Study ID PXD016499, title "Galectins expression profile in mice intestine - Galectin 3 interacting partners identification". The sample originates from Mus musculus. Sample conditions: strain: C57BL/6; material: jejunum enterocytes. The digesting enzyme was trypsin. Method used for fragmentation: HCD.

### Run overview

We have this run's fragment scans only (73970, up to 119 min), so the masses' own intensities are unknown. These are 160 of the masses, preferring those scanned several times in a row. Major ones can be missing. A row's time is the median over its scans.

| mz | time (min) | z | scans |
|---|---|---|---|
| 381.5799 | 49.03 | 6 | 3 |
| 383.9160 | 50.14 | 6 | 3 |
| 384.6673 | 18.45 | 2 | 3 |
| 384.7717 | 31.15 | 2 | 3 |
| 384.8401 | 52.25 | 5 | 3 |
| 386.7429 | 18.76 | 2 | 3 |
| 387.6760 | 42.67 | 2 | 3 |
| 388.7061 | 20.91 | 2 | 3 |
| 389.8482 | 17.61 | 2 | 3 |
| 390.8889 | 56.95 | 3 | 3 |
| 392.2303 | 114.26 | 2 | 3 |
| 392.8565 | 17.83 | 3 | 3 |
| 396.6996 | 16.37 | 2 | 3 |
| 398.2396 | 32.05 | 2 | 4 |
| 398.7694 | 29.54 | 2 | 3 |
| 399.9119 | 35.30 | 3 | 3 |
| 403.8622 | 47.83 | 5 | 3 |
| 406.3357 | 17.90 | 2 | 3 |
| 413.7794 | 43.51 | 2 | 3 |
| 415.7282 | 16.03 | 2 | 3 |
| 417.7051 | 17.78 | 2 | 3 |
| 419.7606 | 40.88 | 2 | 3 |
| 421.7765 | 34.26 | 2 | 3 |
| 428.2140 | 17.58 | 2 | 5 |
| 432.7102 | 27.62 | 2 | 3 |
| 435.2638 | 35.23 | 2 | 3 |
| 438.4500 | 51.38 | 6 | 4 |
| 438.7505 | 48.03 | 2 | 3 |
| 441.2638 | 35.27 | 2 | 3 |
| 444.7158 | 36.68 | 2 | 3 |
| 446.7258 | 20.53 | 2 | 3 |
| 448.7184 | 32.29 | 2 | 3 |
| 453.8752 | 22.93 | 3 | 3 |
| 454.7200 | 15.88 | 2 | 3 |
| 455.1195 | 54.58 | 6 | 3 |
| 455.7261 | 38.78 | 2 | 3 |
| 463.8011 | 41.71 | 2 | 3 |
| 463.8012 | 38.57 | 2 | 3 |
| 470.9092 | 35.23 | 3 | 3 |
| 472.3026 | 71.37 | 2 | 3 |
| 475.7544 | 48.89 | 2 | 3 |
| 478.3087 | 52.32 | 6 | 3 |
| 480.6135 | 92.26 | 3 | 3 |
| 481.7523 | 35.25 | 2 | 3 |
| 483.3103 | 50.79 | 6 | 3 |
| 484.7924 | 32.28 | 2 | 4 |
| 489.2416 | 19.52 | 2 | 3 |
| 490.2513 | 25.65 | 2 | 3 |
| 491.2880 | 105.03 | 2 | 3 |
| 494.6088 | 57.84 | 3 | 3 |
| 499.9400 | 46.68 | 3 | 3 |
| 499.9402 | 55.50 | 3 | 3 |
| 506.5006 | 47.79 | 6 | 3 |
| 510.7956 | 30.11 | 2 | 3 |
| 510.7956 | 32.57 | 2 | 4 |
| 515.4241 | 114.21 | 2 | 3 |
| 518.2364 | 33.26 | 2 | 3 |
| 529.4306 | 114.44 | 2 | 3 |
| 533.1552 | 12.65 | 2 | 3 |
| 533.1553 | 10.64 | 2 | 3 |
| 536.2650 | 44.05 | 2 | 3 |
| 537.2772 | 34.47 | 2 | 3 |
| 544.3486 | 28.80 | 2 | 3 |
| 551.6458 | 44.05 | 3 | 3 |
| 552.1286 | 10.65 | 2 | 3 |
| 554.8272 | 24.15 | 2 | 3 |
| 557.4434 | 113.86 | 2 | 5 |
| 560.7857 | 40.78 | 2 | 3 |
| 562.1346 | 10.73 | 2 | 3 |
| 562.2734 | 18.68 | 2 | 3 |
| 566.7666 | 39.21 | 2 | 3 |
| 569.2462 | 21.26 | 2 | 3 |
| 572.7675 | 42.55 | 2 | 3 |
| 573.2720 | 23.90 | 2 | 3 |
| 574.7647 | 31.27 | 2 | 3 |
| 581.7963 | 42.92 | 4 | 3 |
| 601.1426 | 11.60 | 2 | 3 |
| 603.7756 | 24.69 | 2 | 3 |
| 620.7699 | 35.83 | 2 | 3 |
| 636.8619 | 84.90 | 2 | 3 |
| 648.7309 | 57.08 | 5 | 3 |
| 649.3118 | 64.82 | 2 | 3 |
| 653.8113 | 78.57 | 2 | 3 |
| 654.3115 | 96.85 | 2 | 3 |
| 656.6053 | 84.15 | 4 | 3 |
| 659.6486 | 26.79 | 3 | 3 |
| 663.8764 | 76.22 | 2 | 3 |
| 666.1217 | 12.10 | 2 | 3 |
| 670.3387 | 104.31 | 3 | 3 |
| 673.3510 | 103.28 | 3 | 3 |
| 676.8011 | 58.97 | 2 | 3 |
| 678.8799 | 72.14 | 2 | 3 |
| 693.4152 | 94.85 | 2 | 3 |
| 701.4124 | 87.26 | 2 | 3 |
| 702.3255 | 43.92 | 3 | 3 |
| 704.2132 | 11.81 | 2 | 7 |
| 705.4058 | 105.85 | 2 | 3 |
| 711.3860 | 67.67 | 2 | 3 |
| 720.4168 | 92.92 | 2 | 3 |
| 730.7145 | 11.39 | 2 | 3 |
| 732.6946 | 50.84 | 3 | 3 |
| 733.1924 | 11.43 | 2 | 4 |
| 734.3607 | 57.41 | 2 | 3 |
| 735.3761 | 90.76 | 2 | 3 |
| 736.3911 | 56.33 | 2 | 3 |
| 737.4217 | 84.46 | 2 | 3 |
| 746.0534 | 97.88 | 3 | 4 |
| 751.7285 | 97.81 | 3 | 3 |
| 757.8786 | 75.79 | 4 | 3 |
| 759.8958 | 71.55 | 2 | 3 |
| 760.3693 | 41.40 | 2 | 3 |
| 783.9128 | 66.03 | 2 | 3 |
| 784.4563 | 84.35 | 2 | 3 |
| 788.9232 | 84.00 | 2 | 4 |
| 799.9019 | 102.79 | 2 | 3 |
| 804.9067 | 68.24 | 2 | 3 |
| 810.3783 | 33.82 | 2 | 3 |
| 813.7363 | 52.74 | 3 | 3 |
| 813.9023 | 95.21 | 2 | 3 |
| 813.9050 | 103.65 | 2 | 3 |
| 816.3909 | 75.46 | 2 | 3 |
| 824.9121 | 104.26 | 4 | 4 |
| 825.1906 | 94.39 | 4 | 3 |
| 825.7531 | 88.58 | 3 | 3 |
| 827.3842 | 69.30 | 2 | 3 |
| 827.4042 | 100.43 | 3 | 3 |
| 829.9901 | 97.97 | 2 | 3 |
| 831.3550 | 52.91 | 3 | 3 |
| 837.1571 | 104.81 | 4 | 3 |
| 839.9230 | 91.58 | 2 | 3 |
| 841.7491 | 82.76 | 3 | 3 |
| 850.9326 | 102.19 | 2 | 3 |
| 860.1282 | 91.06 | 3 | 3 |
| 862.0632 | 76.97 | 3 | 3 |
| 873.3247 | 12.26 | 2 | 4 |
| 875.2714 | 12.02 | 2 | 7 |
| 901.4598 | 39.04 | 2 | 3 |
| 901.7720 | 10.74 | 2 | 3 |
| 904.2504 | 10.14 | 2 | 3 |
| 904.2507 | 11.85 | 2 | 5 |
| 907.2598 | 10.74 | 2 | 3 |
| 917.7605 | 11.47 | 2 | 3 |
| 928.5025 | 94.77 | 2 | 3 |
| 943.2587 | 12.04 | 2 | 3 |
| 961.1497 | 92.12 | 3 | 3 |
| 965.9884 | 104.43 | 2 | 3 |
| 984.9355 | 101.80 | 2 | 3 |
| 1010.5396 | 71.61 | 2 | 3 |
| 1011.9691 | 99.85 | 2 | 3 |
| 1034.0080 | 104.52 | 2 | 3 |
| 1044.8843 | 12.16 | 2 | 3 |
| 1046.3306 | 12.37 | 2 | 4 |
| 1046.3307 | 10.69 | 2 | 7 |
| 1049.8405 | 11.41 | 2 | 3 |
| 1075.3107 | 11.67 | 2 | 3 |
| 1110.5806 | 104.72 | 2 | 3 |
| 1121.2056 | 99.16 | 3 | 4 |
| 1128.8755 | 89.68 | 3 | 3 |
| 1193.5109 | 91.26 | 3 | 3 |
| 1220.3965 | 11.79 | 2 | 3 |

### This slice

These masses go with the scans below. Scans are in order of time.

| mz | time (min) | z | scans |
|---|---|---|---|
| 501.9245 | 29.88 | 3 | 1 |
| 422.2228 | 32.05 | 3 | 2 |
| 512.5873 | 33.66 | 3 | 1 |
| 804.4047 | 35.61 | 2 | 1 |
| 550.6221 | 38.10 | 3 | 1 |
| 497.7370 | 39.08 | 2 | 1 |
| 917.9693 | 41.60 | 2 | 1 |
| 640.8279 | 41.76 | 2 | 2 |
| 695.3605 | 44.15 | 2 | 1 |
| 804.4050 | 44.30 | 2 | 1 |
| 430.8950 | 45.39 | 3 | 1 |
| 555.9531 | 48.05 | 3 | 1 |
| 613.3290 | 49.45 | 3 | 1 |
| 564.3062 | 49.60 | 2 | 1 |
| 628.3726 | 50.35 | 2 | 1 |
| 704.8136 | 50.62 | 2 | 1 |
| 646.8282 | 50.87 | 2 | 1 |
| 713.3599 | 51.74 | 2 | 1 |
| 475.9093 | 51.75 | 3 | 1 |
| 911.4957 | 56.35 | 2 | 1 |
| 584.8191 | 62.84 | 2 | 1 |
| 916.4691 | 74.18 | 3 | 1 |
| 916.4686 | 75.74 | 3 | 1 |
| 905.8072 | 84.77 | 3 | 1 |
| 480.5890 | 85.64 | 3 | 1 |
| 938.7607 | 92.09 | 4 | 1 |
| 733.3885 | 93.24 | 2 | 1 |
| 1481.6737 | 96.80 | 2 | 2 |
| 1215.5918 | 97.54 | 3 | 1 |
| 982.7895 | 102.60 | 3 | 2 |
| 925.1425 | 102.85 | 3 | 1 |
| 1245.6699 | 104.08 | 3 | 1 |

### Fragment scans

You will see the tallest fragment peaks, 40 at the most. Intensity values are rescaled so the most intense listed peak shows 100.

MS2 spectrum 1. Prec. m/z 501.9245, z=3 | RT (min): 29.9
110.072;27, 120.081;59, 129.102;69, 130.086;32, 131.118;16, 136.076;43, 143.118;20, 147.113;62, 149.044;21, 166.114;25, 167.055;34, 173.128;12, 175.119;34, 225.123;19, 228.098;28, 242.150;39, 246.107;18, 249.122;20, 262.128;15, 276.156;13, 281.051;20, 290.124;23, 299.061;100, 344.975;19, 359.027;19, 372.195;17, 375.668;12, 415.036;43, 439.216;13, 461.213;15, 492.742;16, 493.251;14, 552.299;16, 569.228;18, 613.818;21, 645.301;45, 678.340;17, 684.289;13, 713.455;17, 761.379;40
Sequence: HHYTQTAILYEK (probable)
Marked peaks:
* 110.072 = Imm-H
* 129.102 = y1-H2O+
* 130.086 = y1-NH3+
* 136.076 = Imm-Y
* 147.113 = y1+
* 276.156 = y2+
* 375.668 = b6-H2O++
* 439.216 = y3+
* 552.299 = y4+

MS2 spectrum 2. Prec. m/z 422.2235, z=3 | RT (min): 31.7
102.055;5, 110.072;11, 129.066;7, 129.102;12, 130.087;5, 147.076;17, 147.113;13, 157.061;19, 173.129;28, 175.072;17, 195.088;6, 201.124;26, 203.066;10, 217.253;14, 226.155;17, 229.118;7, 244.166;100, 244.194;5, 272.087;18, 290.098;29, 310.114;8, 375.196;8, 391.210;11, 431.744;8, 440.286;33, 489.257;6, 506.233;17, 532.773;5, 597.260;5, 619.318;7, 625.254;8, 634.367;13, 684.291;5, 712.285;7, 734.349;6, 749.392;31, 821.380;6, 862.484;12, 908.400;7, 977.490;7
Sequence: ISSDLDGHPVPK (confident)
Marked peaks:
* 110.072 = Imm-H
* 129.102 = y1-H2O+
* 130.087 = y1-NH3+
* 147.076 = int SS-CO
* 147.113 = y1+
* 157.061 = int SS-H2O
* 173.129 = a2+
* 175.072 = int SS
* 195.088 = int GH
* 201.124 = b2+
* 203.066 = int SD
* 226.155 = y2-H2O+
* 229.118 = int DL
* 244.166 = y2+
* 272.087 = int SSD-H2O
* 290.098 = int SSD
* 310.114 = int DGH
* 375.196 = y7++
* 391.210 = int GHPV
* 431.744 = y8++
* 440.286 = y4+
* 489.257 = y9++
* 532.773 = y10++
* 634.367 = y6+
* 749.392 = y7+
* 862.484 = y8+

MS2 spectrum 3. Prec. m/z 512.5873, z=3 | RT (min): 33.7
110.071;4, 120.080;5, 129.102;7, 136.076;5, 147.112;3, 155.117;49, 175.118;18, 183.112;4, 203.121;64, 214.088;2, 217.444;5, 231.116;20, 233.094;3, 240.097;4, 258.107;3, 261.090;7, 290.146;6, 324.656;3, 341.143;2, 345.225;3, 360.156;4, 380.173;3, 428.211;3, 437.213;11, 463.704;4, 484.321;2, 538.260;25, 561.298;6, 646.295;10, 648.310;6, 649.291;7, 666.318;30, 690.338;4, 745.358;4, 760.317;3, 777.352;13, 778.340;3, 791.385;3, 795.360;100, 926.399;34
Sequence: RLC(cam)TDVTESEVAR (probable)
Marked peaks:
* 175.118 = y1+
* 345.225 = y3+
* 437.213 = y8-NH3++
* 561.298 = y5+
* 646.295 = b5+
* 690.338 = y6+
* 745.358 = b6+
* 791.385 = y7+
Likely co-fragmented peptide: VMEQTFDR (2+), giving b2+ 231.116, y2+ 290.146, b3+ 360.156, y4+ 538.260, y5+ 666.318, y6+ 795.360, y7+ 926.399

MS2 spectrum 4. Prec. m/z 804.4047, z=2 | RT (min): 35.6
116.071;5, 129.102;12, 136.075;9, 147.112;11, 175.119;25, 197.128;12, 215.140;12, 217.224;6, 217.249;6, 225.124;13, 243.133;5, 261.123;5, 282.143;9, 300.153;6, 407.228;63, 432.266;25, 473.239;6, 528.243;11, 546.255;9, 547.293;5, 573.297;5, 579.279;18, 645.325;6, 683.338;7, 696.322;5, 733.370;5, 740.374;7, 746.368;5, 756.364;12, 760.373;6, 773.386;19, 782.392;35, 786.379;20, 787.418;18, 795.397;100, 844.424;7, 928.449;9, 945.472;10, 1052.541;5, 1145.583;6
Sequence: (ac)-TVGYTVTAPEDTRR (probable)
Marked peaks:
* 116.071 = a1+
* 136.075 = Imm-Y
* 175.119 = y1+
* 215.140 = a2+
* 225.124 = b2-H2O+
* 243.133 = b2+
* 282.143 = b3-H2O+
* 300.153 = b3+
* 432.266 = y3+
* 473.239 = y8++
* 546.255 = b5-H2O+
* 547.293 = y4+
* 573.297 = y10++
* 645.325 = b6-H2O+
* 683.338 = y12++
* 746.368 = b7-H2O+
* 756.364 = y6-NH3+
* 773.386 = y6+
* 795.397 = prec-H2O++
* 844.424 = y7+
* 928.449 = y8-NH3+
* 945.472 = y8+
* 1145.583 = y10+

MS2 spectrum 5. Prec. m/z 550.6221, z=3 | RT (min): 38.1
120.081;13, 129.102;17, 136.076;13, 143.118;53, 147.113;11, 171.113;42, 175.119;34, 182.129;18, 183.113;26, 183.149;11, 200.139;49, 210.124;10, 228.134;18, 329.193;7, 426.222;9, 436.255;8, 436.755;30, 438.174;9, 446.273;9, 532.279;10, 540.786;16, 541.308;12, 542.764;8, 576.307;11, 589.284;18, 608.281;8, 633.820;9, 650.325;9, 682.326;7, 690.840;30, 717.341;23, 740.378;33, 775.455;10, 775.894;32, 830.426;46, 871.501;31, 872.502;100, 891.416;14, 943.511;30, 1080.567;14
Sequence: VAVNDAHLLQYNHR (confident)
Marked peaks:
* 136.076 = Imm-Y
* 143.118 = a2+
* 171.113 = b2+
* 175.119 = y1+
* 426.222 = y3+
* 438.174 = int NDAH
* 532.279 = y8-NH3++
* 540.786 = y8++
* 576.307 = y9++
* 589.284 = y4+
* 633.820 = y10++
* 682.326 = y11-NH3++
* 690.840 = y11++
* 717.341 = y5+
* 740.378 = y12++
* 775.894 = y13++
* 830.426 = y6+
* 943.511 = y7+
* 1080.567 = y8+

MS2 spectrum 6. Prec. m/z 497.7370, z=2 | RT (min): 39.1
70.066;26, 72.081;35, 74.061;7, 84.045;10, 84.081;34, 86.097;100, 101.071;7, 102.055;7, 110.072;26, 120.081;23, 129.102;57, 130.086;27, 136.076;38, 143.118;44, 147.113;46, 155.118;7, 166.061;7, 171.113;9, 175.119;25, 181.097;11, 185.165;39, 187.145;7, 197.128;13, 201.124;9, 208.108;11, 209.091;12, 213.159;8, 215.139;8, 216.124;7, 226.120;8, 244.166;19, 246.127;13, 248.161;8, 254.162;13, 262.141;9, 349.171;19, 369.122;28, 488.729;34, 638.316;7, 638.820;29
Sequence: QPC(cam)IFSDK (confident)
Marked peaks:
* 70.066 = Imm-P
* 84.045 = Imm-Q-NH3
* 84.081 = Imm-K-NH3
* 86.097 = Imm-L/I
* 101.071 = a1+
* 120.081 = Imm-F
* 129.102 = y1-H2O+
* 130.086 = y1-NH3+
* 147.113 = y1+
* 208.108 = b2-H2O+
* 209.091 = b2-NH3+
* 226.120 = b2+
* 262.141 = y2+
* 349.171 = y3+
* 369.122 = b3-NH3+
* 488.729 = prec-H2O++

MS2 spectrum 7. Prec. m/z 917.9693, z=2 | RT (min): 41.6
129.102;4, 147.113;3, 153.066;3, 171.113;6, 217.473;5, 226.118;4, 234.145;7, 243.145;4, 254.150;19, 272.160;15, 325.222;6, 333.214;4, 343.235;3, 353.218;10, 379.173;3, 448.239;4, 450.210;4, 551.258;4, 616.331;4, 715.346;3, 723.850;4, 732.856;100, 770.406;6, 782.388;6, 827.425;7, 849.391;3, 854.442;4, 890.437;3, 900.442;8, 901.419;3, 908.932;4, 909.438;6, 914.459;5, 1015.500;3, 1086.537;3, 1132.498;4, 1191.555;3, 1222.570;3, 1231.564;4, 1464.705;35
Sequence: VATVPQH(ox)ATSGPGPADVSK (likely) / VATVP(ox)QHATSGPGPADVSK (unlikely)
The fragments leave the site open.
Marked peaks for the leading candidate:
* 129.102 = y1-H2O+
* 147.113 = y1+
* 171.113 = b2+
* 226.118 = int PQ
* 234.145 = y2+
* 254.150 = b3-H2O+
* 272.160 = b3+
* 333.214 = y3+
* 353.218 = b4-H2O+
* 379.173 = int PQH(ox)
* 448.239 = y4+
* 450.210 = int PQH(ox)A
* 551.258 = int PQH(ox)AT
* 616.331 = y6+
* 723.850 = y15-H2O++
* 732.856 = y15++
* 770.406 = y8+
* 782.388 = y16++
* 827.425 = y9+
* 914.459 = y10+
* 1015.500 = y11+
* 1086.537 = y12+
* 1222.570 = y13-NH3+
* 1464.705 = y15+

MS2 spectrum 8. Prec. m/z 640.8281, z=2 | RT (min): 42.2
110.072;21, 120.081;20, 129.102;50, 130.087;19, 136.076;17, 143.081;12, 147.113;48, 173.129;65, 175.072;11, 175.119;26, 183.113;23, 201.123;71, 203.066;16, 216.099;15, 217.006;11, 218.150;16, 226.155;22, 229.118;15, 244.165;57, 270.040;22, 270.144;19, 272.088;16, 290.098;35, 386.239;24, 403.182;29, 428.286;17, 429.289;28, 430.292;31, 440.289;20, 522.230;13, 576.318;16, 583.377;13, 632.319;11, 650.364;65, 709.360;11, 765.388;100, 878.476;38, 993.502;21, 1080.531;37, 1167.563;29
Against scan 2, this peptide measures about 15.99 Da heavier. Shared peaks include scan 2's b2+, y1+, y2+ and y4+. Moved by the same mass: that scan's y6+ to 650.364, y7+ to 765.388, y8+ to 878.476.
Sequence: ISSDLDGH(ox)PVPK (likely)
Marked peaks:
* 110.072 = Imm-H
* 129.102 = y1-H2O+
* 130.087 = y1-NH3+
* 147.113 = y1+
* 173.129 = a2+
* 175.072 = int SS
* 183.113 = b2-H2O+
* 201.123 = b2+
* 203.066 = int SD
* 226.155 = y2-H2O+
* 229.118 = int DL
* 244.165 = y2+
* 270.144 = b3-H2O+
* 272.088 = int SSD-H2O
* 290.098 = int SSD
* 403.182 = b4+
* 440.289 = y4+
* 576.318 = y5-NH3+
* 632.319 = prec-NH3++
* 650.364 = y6+
* 765.388 = y7+
* 878.476 = y8+
* 993.502 = y9+
* 1080.531 = y10+
* 1167.563 = y11+

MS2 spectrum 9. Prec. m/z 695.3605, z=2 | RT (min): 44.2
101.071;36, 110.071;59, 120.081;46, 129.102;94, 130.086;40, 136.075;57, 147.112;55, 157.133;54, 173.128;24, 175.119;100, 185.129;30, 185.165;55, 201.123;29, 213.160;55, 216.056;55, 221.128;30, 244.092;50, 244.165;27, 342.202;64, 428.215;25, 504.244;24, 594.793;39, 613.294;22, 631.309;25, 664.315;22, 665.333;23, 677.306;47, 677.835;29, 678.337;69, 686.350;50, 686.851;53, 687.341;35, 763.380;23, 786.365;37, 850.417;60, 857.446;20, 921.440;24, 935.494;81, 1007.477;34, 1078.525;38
Sequence: (ac)-RLAPEYEAAATR (unlikely)
Marked peaks:
* 136.075 = Imm-Y
* 175.119 = y1+
* 504.244 = y9++
* 686.350 = prec-H2O++
* 686.851 = prec-NH3++
* 763.380 = y7-H2O+
* 1007.477 = y9+
* 1078.525 = y10+

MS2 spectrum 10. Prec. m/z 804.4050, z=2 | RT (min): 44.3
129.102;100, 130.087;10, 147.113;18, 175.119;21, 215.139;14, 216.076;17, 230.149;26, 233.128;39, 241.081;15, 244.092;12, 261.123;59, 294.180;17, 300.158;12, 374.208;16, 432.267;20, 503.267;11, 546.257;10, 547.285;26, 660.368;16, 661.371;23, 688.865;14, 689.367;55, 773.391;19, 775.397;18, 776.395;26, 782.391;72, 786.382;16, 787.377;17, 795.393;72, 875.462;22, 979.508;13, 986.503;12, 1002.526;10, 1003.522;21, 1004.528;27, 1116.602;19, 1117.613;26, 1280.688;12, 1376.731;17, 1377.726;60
Sequence: (ac)-TVGYTVTAPEDTRR (unlikely)
Marked peaks:
* 175.119 = y1+
* 215.139 = a2+
* 300.158 = b3+
* 432.267 = y3+
* 546.257 = b5-H2O+
* 547.285 = y4+
* 773.391 = y6+
* 795.393 = prec-H2O++

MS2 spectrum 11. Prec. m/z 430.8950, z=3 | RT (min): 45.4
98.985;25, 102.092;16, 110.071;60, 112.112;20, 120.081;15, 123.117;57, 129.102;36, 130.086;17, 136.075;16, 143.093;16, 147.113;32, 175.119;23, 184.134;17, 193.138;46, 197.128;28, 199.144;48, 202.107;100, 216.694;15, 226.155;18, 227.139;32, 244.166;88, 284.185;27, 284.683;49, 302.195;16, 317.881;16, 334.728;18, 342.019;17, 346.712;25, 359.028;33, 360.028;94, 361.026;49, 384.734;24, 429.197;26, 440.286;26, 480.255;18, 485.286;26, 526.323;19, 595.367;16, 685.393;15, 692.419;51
Sequence: (+26)-ISSDLDGHPVPK (unlikely)
Marked peaks:
* 110.071 = Imm-H
* 112.112 = a1+
* 129.102 = y1-H2O+
* 130.086 = y1-NH3+
* 147.113 = y1+
* 199.144 = a2+
* 226.155 = y2-H2O+
* 227.139 = b2+
* 244.166 = y2+
* 429.197 = b4+
* 440.286 = y4+
* 480.255 = y9-H2O++

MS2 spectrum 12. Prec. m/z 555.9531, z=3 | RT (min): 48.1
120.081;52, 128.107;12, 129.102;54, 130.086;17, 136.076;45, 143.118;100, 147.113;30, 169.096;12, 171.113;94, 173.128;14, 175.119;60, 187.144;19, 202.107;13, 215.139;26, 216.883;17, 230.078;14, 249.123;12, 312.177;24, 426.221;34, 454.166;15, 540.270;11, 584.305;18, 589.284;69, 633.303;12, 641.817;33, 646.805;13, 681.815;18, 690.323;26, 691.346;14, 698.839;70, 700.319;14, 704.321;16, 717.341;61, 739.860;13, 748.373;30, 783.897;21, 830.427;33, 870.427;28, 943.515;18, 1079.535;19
Relative to scan 5, this peptide measures about 15.99 Da heavier. Recurring here: that scan's b2+, y1+, y3+, y4+, y5+, y6+ and y7+. Shifted by that mass, divided by the ion's charge: that scan's y9++ to 584.305, y10++ to 641.817, y11++ to 698.839, y12++ to 748.373, y13++ to 783.897.
Sequence: VAVNDAH(ox)LLQYNHR (likely)
Marked peaks:
* 136.076 = Imm-Y
* 143.118 = a2+
* 171.113 = b2+
* 175.119 = y1+
* 230.078 = int ND
* 312.177 = y2+
* 426.221 = y3+
* 454.166 = int NDAH(ox)
* 540.270 = y8-NH3++
* 584.305 = y9++
* 589.284 = y4+
* 633.303 = y10-NH3++
* 641.817 = y10++
* 690.323 = y11-NH3++
* 698.839 = y11++
* 700.319 = y5-NH3+
* 717.341 = y5+
* 739.860 = y12-NH3++
* 748.373 = y12++
* 783.897 = y13++
* 830.427 = y6+
* 943.515 = y7+
* 1079.535 = y8-NH3+

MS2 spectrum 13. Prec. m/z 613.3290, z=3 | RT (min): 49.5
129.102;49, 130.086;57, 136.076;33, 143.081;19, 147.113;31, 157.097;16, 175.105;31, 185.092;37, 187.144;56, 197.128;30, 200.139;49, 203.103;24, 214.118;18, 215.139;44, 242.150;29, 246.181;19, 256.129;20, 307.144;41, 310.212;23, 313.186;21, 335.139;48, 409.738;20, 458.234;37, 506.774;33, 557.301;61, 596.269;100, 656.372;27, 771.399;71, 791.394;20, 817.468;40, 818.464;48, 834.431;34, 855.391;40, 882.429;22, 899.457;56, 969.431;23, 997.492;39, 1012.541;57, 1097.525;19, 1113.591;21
Sequence: TTAAAVILKNPSYM(ox)DVK (probable)
Marked peaks:
* 129.102 = y1-H2O+
* 130.086 = y1-NH3+
* 136.076 = Imm-Y
* 147.113 = y1+
* 175.105 = a2+
* 185.092 = b2-H2O+
* 203.103 = b2+
* 214.118 = int AAA
* 242.150 = int AAV
* 246.181 = y2+
* 256.129 = b3-H2O+
* 313.186 = int AAAV
* 791.394 = y7-CH4SO+
* 855.391 = y7+
* 969.431 = y8+
* 1097.525 = y9+
Likely co-fragmented peptide: ITLQDVVSHSK (2+), giving b2+ 215.139, y4+ 458.234, y5+ 557.301, y6+ 656.372, y7+ 771.399, y8+ 899.457, y9+ 1012.541, y10+ 1113.591

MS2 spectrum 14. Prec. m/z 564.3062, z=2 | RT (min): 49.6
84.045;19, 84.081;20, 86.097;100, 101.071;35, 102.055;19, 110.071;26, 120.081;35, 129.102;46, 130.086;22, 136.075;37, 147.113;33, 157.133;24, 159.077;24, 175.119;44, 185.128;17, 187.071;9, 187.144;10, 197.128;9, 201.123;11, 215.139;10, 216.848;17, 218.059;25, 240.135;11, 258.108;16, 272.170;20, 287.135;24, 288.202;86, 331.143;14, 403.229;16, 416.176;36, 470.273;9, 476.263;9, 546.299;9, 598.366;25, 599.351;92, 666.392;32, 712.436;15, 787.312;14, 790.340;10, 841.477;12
Sequence: TGQEIPVN(deam)LR (confident)
Marked peaks:
* 84.045 = Imm-E-H2O
* 86.097 = Imm-L/I
* 101.071 = Imm-Q
* 102.055 = Imm-E
* 159.077 = b2+
* 175.119 = y1+
* 197.128 = int PV
* 258.108 = int QE
* 287.135 = b3+
* 288.202 = y2+
* 403.229 = y3+
* 416.176 = b4+
* 476.263 = y8-H2O++
* 599.351 = y5+
* 712.436 = y6+
* 841.477 = y7+

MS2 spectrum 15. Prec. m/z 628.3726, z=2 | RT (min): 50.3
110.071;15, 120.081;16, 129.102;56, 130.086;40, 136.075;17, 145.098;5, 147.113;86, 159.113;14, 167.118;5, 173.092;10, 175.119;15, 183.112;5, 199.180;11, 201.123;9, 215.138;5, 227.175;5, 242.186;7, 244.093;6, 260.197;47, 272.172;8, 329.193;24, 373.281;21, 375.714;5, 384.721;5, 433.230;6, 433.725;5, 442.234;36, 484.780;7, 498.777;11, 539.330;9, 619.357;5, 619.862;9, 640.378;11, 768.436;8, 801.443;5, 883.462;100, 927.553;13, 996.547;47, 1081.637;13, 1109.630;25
Sequence: ATRPLTQDLLK (confident)
Marked peaks:
* 129.102 = y1-H2O+
* 130.086 = y1-NH3+
* 145.098 = a2+
* 147.113 = y1+
* 173.092 = b2+
* 199.180 = int LL-CO
* 215.138 = int LT
* 227.175 = int LL
* 242.186 = y2-H2O+
* 244.093 = int QD
* 260.197 = y2+
* 329.193 = b3+
* 373.281 = y3+
* 375.714 = b7-H2O++
* 384.721 = b7++
* 433.230 = b8-H2O++
* 433.725 = b8-NH3++
* 442.234 = b8++
* 498.777 = b9++
* 539.330 = b5+
* 619.862 = prec-NH3++
* 640.378 = b6+
* 768.436 = b7+
* 883.462 = b8+
* 927.553 = y8+
* 996.547 = b9+
* 1081.637 = a10+
* 1109.630 = b10+

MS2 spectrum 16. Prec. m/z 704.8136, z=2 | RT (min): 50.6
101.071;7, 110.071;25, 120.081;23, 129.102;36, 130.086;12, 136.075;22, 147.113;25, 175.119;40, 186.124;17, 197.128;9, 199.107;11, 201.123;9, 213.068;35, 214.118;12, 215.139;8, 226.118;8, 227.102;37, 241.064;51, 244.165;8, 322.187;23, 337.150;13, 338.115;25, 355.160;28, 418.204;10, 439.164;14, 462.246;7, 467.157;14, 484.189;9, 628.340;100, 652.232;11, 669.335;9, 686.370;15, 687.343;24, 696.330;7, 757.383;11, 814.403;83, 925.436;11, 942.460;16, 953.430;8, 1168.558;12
Sequence: C(pyrocam)PPEQGEPLNER (likely)
Marked peaks:
* 101.071 = Imm-Q
* 175.119 = y1+
* 199.107 = int PE-CO
* 213.068 = a2+
* 227.102 = int PE
* 241.064 = b2+
* 337.150 = int PEQ-H2O
* 338.115 = b3+
* 355.160 = int PEQ
* 418.204 = y3+
* 439.164 = a4+
* 467.157 = b4+
* 628.340 = y5+
* 652.232 = b6+
* 757.383 = y6+
* 814.403 = y7+
* 925.436 = y8-NH3+
* 942.460 = y8+
* 1168.558 = y10+

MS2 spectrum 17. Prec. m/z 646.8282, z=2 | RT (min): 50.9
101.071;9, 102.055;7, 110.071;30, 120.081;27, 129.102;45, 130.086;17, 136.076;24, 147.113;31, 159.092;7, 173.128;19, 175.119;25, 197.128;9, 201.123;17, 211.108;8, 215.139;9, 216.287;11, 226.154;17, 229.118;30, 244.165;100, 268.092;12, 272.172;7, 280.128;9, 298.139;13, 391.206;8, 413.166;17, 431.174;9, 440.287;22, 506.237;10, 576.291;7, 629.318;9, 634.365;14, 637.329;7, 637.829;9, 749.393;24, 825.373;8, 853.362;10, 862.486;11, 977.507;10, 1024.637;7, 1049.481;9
Against scan 2, the neutral mass is about 27.99 Da heavier. Shared peaks include that scan's y1+, y2+, y4+, y6+, y7+ and y8+. Shifted by that mass: that scan's b2+ to 229.118.
Sequence: (fo)-ISSDLDGHPVPK (likely) / IS(fo)SDLDGHPVPK (unlikely)
The fragments leave the site open.
Marked peaks for the leading candidate:
* 110.071 = Imm-H
* 129.102 = y1-H2O+
* 130.086 = y1-NH3+
* 147.113 = y1+
* 197.128 = int PV
* 201.123 = a2+
* 211.108 = b2-H2O+
* 226.154 = y2-H2O+
* 229.118 = b2+
* 244.165 = y2+
* 298.139 = b3-H2O+
* 391.206 = int GHPV
* 413.166 = b4-H2O+
* 431.174 = b4+
* 440.287 = y4+
* 576.291 = y11++
* 634.365 = y6+
* 637.829 = prec-H2O++
* 749.393 = y7+
* 825.373 = a8+
* 853.362 = b8+
* 862.486 = y8+
* 977.507 = y9+
* 1049.481 = b10+

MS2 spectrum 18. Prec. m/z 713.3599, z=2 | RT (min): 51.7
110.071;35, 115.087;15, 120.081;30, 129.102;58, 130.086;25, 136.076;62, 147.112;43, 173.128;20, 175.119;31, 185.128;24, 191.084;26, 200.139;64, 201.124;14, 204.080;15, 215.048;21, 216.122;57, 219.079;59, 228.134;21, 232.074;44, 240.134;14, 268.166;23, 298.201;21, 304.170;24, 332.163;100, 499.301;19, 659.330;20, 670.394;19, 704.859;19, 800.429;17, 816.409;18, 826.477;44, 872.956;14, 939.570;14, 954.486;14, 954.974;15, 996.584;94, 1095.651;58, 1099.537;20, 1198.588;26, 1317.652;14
Sequence: NIDNFLNRYEK (possible)
Marked peaks:
* 120.081 = Imm-F
* 129.102 = y1-H2O+
* 130.086 = y1-NH3+
* 136.076 = Imm-Y
* 147.112 = y1+
* 200.139 = a2+
* 228.134 = b2+
* 704.859 = prec-NH3++
* 1198.588 = y9+

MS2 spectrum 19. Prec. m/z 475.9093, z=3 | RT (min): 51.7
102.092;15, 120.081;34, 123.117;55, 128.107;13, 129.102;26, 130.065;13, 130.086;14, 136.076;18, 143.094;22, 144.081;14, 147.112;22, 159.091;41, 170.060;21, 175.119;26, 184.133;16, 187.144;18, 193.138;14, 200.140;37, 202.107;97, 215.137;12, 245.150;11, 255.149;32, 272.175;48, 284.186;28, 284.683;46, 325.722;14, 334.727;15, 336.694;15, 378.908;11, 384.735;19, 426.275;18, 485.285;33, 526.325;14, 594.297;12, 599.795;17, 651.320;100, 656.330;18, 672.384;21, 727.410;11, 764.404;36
Sequence: NIDNFLNRYEK (probable)
Marked peaks:
* 120.081 = Imm-F
* 129.102 = y1-H2O+
* 130.086 = y1-NH3+
* 136.076 = Imm-Y
* 147.112 = y1+
* 200.140 = a2+
* 599.795 = y9++
* 656.330 = y10++

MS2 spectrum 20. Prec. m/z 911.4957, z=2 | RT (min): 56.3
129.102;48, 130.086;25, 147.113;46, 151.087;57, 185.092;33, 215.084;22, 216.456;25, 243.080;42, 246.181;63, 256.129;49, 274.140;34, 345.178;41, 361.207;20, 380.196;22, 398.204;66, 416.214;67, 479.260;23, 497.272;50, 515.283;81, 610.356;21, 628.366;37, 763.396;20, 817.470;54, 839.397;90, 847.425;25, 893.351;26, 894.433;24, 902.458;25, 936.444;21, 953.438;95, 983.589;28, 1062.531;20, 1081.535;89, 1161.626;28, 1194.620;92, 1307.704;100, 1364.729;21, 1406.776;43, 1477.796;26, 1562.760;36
Relative to scan 13, the neutral mass is about 15.99 Da lighter. Recurring here: scan 13's y1+ and y2+. Moved by the same mass: scan 13's y7+ to 839.397, y8+ to 953.438, y9+ to 1081.535.
Sequence: TTAAAVILKNPSYMDVK (confident)
Marked peaks:
* 129.102 = y1-H2O+
* 130.086 = y1-NH3+
* 147.113 = y1+
* 185.092 = b2-H2O+
* 246.181 = y2+
* 256.129 = b3-H2O+
* 274.140 = b3+
* 345.178 = b4+
* 361.207 = y3+
* 398.204 = b5-H2O+
* 416.214 = b5+
* 497.272 = b6-H2O+
* 515.283 = b6+
* 610.356 = b7-H2O+
* 628.366 = b7+
* 839.397 = y7+
* 953.438 = y8+
* 983.589 = b10+
* 1081.535 = y9+
* 1194.620 = y10+
* 1307.704 = y11+
* 1406.776 = y12+

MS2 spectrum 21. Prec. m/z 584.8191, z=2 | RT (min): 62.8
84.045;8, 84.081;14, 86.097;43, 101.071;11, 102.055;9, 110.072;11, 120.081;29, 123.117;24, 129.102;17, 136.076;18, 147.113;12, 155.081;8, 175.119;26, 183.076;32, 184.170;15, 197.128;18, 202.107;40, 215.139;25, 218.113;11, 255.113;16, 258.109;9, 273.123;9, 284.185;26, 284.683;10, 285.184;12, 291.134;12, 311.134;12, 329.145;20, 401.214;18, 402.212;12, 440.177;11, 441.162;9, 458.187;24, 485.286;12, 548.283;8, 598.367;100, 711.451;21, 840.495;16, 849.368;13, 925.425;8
Sequence: (ac)-TGQEIPVNLR (unlikely)
Marked peaks:
* 84.045 = Imm-E-H2O
* 86.097 = Imm-L/I
* 101.071 = Imm-Q
* 102.055 = Imm-E
* 175.119 = y1+
* 183.076 = b2-H2O+
* 197.128 = int PV
* 258.109 = int QE
* 311.134 = b3-H2O+
* 329.145 = b3+
* 440.177 = b4-H2O+
* 441.162 = b4-NH3+
* 458.187 = b4+
* 598.367 = y5+
* 711.451 = y6+
* 840.495 = y7+

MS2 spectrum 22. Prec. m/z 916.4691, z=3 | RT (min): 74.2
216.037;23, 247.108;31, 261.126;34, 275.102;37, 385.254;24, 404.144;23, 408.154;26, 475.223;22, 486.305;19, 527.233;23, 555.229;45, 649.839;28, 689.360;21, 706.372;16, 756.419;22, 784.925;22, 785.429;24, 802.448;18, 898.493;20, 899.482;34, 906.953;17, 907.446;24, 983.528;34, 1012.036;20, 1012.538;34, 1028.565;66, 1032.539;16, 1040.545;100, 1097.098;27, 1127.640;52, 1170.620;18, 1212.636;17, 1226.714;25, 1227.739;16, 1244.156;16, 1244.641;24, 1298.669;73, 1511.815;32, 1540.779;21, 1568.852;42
Sequence: IM(ox)M(ox)FIGGPATQGPGMVVGDELKTPIR (confident)
Marked peaks:
* 261.126 = b2+
* 385.254 = y3+
* 486.305 = y4+
* 527.233 = a4+
* 555.229 = b4+
* 756.419 = y14++
* 784.925 = y15++
* 785.429 = y15++ isotope
* 899.482 = y17++
* 983.528 = y19++
* 1012.036 = y20++
* 1012.538 = y20++ isotope
* 1028.565 = y9+
* 1040.545 = y21++
* 1097.098 = y22++
* 1127.640 = y10+
* 1170.620 = y23++
* 1226.714 = y11+
* 1244.156 = y24++
* 1511.815 = y14+
* 1568.852 = y15+

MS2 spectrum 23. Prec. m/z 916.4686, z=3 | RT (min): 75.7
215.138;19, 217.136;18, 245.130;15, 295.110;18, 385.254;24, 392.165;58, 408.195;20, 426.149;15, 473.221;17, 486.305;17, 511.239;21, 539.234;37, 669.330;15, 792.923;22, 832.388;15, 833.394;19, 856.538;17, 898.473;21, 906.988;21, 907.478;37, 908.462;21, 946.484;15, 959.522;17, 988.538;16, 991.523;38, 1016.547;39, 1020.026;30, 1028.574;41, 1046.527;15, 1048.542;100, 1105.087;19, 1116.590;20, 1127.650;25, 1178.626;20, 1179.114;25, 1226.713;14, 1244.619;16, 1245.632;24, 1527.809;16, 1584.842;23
The same precursor as scan 22, but 2 min later. A modification may sit on another residue here, which would move the fragments between the two sites. The peaks in common include scan 22's y3+, y4+, y9+, y10+ and y11+.
Sequence: IMM(ox)FIGGPATQGPGM(ox)VVGDELKTPIR (probable)
Marked peaks:
* 217.136 = a2+
* 245.130 = b2+
* 295.110 = int M(ox)F
* 385.254 = y3+
* 392.165 = b3+
* 408.195 = int M(ox)FI
* 426.149 = int MM(ox)F
* 486.305 = y4+
* 511.239 = a4+
* 539.234 = b4+
* 792.923 = y15++
* 856.538 = y7+
* 898.473 = y17-H2O++
* 907.478 = y17++
* 959.522 = y19-CH4SO++
* 991.523 = y19++
* 1016.547 = y21-CH4SO++
* 1020.026 = y20++
* 1028.574 = y9+
* 1048.542 = y21++
* 1105.087 = y22++
* 1127.650 = y10+
* 1178.626 = y23++
* 1226.713 = y11+
* 1527.809 = y14+
* 1584.842 = y15+

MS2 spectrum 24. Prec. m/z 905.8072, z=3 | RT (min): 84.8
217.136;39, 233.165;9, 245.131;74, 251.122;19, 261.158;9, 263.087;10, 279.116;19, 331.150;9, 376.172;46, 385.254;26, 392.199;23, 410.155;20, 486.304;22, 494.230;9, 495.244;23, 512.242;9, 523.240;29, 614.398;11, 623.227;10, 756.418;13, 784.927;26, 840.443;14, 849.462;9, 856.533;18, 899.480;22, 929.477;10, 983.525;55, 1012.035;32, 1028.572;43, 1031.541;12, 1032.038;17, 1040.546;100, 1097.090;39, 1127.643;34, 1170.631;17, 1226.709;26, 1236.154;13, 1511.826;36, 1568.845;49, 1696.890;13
Against scan 23, the neutral mass is about 31.98 Da lighter. Recurring here: that scan's b2+, y3+, y4+, y7+, y9+, y10+ and y11+.
Sequence: IMMFIGGPATQGPGMVVGDELKTPIR (confident)
Marked peaks:
* 217.136 = a2+
* 233.165 = int FI-CO
* 245.131 = b2+
* 251.122 = int MF-CO
* 261.158 = int FI
* 263.087 = int MM
* 279.116 = int MF
* 376.172 = b3+
* 385.254 = y3+
* 392.199 = int MFI
* 410.155 = int MMF
* 486.304 = y4+
* 495.244 = a4+
* 523.240 = b4+
* 614.398 = y5+
* 756.418 = y14++
* 784.927 = y15++
* 840.443 = y16-NH3++
* 856.533 = y7+
* 899.480 = y17++
* 983.525 = y19++
* 1012.035 = y20++
* 1028.572 = y9+
* 1031.541 = y21-H2O++
* 1032.038 = y21-NH3++
* 1040.546 = y21++
* 1097.090 = y22++
* 1127.643 = y10+
* 1170.631 = y23++
* 1226.709 = y11+
* 1511.826 = y14+
* 1568.845 = y15+
* 1696.890 = y16+

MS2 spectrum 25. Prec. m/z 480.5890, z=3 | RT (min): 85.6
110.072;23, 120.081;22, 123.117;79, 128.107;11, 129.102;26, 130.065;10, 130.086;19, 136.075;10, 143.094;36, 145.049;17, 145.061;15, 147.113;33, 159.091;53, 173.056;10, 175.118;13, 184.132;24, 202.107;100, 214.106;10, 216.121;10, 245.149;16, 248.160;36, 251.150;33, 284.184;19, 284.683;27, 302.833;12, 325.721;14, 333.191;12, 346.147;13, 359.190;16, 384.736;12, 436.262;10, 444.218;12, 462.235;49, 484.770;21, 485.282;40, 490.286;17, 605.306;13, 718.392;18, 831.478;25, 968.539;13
Sequence: DGWLHLLDIETK (confident)
Marked peaks:
* 110.072 = Imm-H
* 129.102 = y1-H2O+
* 130.086 = y1-NH3+
* 145.061 = a2+
* 147.113 = y1+
* 159.091 = Imm-W
* 173.056 = b2+
* 248.160 = y2+
* 359.190 = y3-H2O+
* 484.770 = y8++
* 490.286 = y4+
* 605.306 = y5+
* 718.392 = y6+
* 831.478 = y7+
* 968.539 = y8+

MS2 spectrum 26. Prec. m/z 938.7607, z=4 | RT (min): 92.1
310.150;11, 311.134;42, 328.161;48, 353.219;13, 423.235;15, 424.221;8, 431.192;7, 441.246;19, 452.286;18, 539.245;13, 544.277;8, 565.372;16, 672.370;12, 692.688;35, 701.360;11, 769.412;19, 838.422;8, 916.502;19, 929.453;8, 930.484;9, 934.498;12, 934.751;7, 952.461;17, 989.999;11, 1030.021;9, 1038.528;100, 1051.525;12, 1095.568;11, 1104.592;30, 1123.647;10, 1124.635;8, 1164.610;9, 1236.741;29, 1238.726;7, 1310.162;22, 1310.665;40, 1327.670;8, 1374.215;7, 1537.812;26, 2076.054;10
Sequence: QAQIPLAAVIKPFADIPPNETPLYLVNHGESGPVR (probable)
Marked peaks:
* 310.150 = b3-H2O+
* 311.134 = b3-NH3+
* 328.161 = b3+
* 353.219 = int PLAA
* 423.235 = b4-H2O+
* 424.221 = b4-NH3+
* 431.192 = int PFAD
* 441.246 = b4+
* 452.286 = int QIPL
* 539.245 = int PPNET
* 544.277 = int PFADI
* 565.372 = int PLAAVI
* 692.688 = y19+++
* 701.360 = y7+
* 769.412 = y14++
* 838.422 = y8+
* 934.498 = prec-NH3++++
* 934.751 = prec-NH3++++ isotope
* 952.461 = y9+
* 989.999 = y18++
* 1030.021 = y19-NH3++
* 1038.528 = y19++
* 1051.525 = y10+
* 1104.592 = y31+++
* 1164.610 = y11+
* 1310.162 = y24++
* 1310.665 = y12-NH3+
* 1327.670 = y12+
* 1374.215 = y25++
* 1537.812 = y14+
* 2076.054 = y19+

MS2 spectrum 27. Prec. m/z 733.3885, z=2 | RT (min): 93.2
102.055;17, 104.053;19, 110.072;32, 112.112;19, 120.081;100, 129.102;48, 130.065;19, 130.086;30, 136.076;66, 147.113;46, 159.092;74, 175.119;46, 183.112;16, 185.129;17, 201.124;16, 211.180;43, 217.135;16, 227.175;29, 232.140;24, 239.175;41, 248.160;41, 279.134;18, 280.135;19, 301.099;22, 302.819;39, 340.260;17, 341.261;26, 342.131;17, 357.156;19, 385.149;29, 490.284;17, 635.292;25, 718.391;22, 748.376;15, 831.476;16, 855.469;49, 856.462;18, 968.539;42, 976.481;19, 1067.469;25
Relative to scan 25, the neutral mass is about 26.02 Da heavier. Recurring here: that scan's y1+, y2+, y4+, y6+, y7+ and y8+.
Sequence: (+26)-DGWLHLLDIETK (possible)
Marked peaks:
* 102.055 = Imm-E
* 110.072 = Imm-H
* 129.102 = y1-H2O+
* 130.086 = y1-NH3+
* 147.113 = y1+
* 159.092 = Imm-W
* 248.160 = y2+
* 357.156 = a3+
* 385.149 = b3+
* 490.284 = y4+
* 635.292 = b5+
* 718.391 = y6+
* 748.376 = b6+
* 831.476 = y7+
* 968.539 = y8+
* 976.481 = b8+

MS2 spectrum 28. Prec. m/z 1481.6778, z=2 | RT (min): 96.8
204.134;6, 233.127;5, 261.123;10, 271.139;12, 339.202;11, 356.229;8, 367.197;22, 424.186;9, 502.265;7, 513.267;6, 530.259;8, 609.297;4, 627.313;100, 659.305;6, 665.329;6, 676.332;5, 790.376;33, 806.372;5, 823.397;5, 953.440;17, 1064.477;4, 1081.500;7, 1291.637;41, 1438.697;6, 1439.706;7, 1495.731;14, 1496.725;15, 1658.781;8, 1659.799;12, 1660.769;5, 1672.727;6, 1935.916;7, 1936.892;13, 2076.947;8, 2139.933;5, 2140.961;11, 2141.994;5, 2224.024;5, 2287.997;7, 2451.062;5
Sequence: VGNIEYFGM(ox)GGYYGFPLQYYPYYGK (confident)
Marked peaks:
* 204.134 = y2+
* 233.127 = int YP-CO
* 261.123 = int YP
* 271.139 = b3+
* 339.202 = int PLQ
* 367.197 = y3+
* 424.186 = int YYP
* 502.265 = int PLQY
* 513.267 = b5+
* 530.259 = y4+
* 627.313 = y5+
* 659.305 = b6-NH3+
* 665.329 = int PLQYY
* 676.332 = b6+
* 790.376 = y6+
* 806.372 = b7-NH3+
* 823.397 = b7+
* 953.440 = y7+
* 1064.477 = y8-NH3+
* 1081.500 = y8+
* 1291.637 = y10+
* 1438.697 = y11+
* 1439.706 = y11+ isotope
* 1495.731 = y12+
* 1496.725 = y12+ isotope
* 1658.781 = y13+
* 1935.916 = y16+
* 2139.933 = y18+

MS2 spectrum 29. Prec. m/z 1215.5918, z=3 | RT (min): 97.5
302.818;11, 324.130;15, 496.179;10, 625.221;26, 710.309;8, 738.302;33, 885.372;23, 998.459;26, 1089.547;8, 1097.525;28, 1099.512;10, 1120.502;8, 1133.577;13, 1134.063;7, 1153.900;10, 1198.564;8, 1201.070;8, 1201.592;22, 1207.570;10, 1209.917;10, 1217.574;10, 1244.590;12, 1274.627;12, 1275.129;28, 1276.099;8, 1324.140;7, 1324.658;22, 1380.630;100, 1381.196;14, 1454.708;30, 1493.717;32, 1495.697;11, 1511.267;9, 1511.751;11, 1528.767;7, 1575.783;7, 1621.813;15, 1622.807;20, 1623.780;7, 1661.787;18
Sequence: ADHGDEIFLVFGYQFGNIKLPYTEEEEQLSR (probable)
Marked peaks:
* 324.130 = b3+
* 496.179 = b5+
* 625.221 = b6+
* 710.309 = a7+
* 738.302 = b7+
* 885.372 = b8+
* 998.459 = b9+
* 1097.525 = b10+
* 1120.502 = y9+
* 1201.070 = y20++
* 1209.917 = prec-NH3+++
* 1244.590 = b11+
* 1274.627 = y21++
* 1275.129 = y21++ isotope
* 1324.140 = y22++
* 1380.630 = y11+
* 1493.717 = y12+
* 1621.813 = y13+
* 1622.807 = y13+ isotope
* 1623.780 = y27-H2O++

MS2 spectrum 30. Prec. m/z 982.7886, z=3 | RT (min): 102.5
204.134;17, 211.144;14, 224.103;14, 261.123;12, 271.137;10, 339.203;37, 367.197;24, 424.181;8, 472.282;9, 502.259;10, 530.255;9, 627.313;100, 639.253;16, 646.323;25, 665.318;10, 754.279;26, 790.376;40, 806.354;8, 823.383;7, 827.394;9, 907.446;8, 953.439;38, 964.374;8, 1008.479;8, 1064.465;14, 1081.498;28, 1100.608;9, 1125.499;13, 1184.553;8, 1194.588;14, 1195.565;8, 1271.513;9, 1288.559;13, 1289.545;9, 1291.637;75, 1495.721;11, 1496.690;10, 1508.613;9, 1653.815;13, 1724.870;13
Against scan 28, this peptide measures about 16.00 Da lighter. Recurring here: that scan's y3+, y4+, y5+, y6+, y7+, y8+, y10+ and y12+.
Sequence: VGNIEYFGMGGYYGFPLQYYPYYGK (confident)
Marked peaks:
* 204.134 = y2+
* 211.144 = int PL
* 261.123 = int YP
* 271.137 = b3+
* 339.203 = int PLQ
* 367.197 = y3+
* 530.255 = y4+
* 627.313 = y5+
* 646.323 = y10++
* 790.376 = y6+
* 953.439 = y7+
* 1064.465 = y8-NH3+
* 1081.498 = y8+
* 1125.499 = b11+
* 1194.588 = y9+
* 1288.559 = b12+
* 1291.637 = y10+
* 1495.721 = y12+

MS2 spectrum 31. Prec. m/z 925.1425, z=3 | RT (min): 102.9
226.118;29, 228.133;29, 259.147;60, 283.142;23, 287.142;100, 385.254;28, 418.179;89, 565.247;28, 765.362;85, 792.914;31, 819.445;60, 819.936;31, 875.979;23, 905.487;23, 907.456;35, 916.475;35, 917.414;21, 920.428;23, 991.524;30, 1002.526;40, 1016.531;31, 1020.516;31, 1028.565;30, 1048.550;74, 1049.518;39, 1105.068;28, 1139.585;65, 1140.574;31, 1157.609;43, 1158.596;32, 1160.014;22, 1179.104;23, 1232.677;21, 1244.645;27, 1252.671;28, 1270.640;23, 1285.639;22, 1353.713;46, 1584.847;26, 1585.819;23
Sequence: (ac)-IMMFIGGPATQGPGM(ox)VVGDELKTPIR (unlikely) / (ac)-IMMFIGGPATQGP(ox)GMVVGDELKTPIR (unlikely)
The fragments leave the site open.
Marked peaks for the leading candidate:
* 226.118 = int GPA
* 228.133 = int IGG
* 259.147 = a2+
* 287.142 = b2+
* 385.254 = y3+
* 418.179 = b3+
* 565.247 = b4+
* 792.914 = y15++
* 907.456 = y17++
* 991.524 = y19++
* 1028.565 = y9+
* 1048.550 = y21++
* 1105.068 = y22++
* 1584.847 = y15+

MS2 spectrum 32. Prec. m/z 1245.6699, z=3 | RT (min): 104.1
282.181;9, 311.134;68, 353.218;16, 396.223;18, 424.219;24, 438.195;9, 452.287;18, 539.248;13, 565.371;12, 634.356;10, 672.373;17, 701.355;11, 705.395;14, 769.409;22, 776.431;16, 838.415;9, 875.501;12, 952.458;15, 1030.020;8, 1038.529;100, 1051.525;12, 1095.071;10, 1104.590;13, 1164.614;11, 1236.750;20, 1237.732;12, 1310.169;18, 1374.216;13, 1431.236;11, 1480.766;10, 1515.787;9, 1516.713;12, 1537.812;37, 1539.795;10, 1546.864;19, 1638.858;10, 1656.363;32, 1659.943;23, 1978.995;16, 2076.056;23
Relative to scan 26, the neutral mass is about 17.03 Da lighter. The peaks in common include scan 26's y10+, y11+, y14+, y14++, y19+, y19++, y24++ and y25++. Shifted by that mass: scan 26's b3+ to 311.134, b4+ to 424.219.
Sequence: (pyro)-QAQIPLAAVIKPFADIPPNETPLYLVNHGESGPVR (confident)
Marked peaks:
* 282.181 = int PLA
* 311.134 = b3+
* 353.218 = int PLAA
* 396.223 = a4+
* 424.219 = b4+
* 438.195 = int PPNE
* 452.287 = int QIPL
* 539.248 = int PPNET
* 565.371 = int PLAAVI
* 634.356 = b6+
* 701.355 = y7+
* 705.395 = b7+
* 769.409 = y14++
* 776.431 = b8+
* 838.415 = y8+
* 875.501 = b9+
* 952.458 = y9+
* 1030.020 = y19-NH3++
* 1038.529 = y19++
* 1051.525 = y10+
* 1095.071 = y20++
* 1164.614 = y11+
* 1310.169 = y24++
* 1374.216 = y25++
* 1537.812 = y14+
* 1546.864 = b15+
* 1638.858 = y15+
* 1659.943 = b16+
* 1978.995 = y18+
* 2076.056 = y19+

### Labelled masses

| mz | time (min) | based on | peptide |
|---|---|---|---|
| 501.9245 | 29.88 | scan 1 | HHYTQTAILYEK |
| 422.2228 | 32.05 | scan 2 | ISSDLDGHPVPK |
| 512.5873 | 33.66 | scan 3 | RLC(cam)TDVTESEVAR |
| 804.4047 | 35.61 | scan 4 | (ac)-TVGYTVTAPEDTRR |
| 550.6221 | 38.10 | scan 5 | VAVNDAHLLQYNHR |
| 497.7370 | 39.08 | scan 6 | QPC(cam)IFSDK |
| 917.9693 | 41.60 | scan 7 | VATVPQH(ox)ATSGPGPADVSK (uncertain) |
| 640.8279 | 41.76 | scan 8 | ISSDLDGH(ox)PVPK (uncertain) |
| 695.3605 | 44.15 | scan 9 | (ac)-RLAPEYEAAATR (only a guess) |
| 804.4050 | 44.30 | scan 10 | (ac)-TVGYTVTAPEDTRR (only a guess) |
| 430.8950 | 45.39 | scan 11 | (+26)-ISSDLDGHPVPK (only a guess) |
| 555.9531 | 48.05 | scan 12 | VAVNDAH(ox)LLQYNHR (uncertain) |
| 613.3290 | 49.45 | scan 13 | TTAAAVILKNPSYM(ox)DVK |
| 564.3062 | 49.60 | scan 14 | TGQEIPVN(deam)LR |
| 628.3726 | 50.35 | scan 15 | ATRPLTQDLLK |
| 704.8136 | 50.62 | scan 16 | C(pyrocam)PPEQGEPLNER (uncertain) |
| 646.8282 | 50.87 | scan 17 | (fo)-ISSDLDGHPVPK (site uncertain) |
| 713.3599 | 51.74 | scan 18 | NIDNFLNRYEK (uncertain) |
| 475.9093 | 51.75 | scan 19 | NIDNFLNRYEK |
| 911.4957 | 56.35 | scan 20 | TTAAAVILKNPSYMDVK |
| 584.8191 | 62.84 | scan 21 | (ac)-TGQEIPVNLR (only a guess) |
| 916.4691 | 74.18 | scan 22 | IM(ox)M(ox)FIGGPATQGPGMVVGDELKTPIR |
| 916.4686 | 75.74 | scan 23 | IMM(ox)FIGGPATQGPGM(ox)VVGDELKTPIR |
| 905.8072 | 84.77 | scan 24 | IMMFIGGPATQGPGMVVGDELKTPIR |
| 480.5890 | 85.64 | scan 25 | DGWLHLLDIETK |
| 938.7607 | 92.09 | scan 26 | QAQIPLAAVIKPFADIPPNETPLYLVNHGESGPVR |
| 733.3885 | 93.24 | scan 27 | (+26)-DGWLHLLDIETK (uncertain) |
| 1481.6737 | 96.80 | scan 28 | VGNIEYFGM(ox)GGYYGFPLQYYPYYGK |
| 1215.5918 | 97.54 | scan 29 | ADHGDEIFLVFGYQFGNIKLPYTEEEEQLSR |
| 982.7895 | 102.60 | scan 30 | VGNIEYFGMGGYYGFPLQYYPYYGK |
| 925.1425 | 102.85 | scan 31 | (ac)-IMMFIGGPATQGPGM(ox)VVGDELKTPIR (only a guess) |
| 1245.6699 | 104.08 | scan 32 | (pyro)-QAQIPLAAVIKPFADIPPNETPLYLVNHGESGPVR |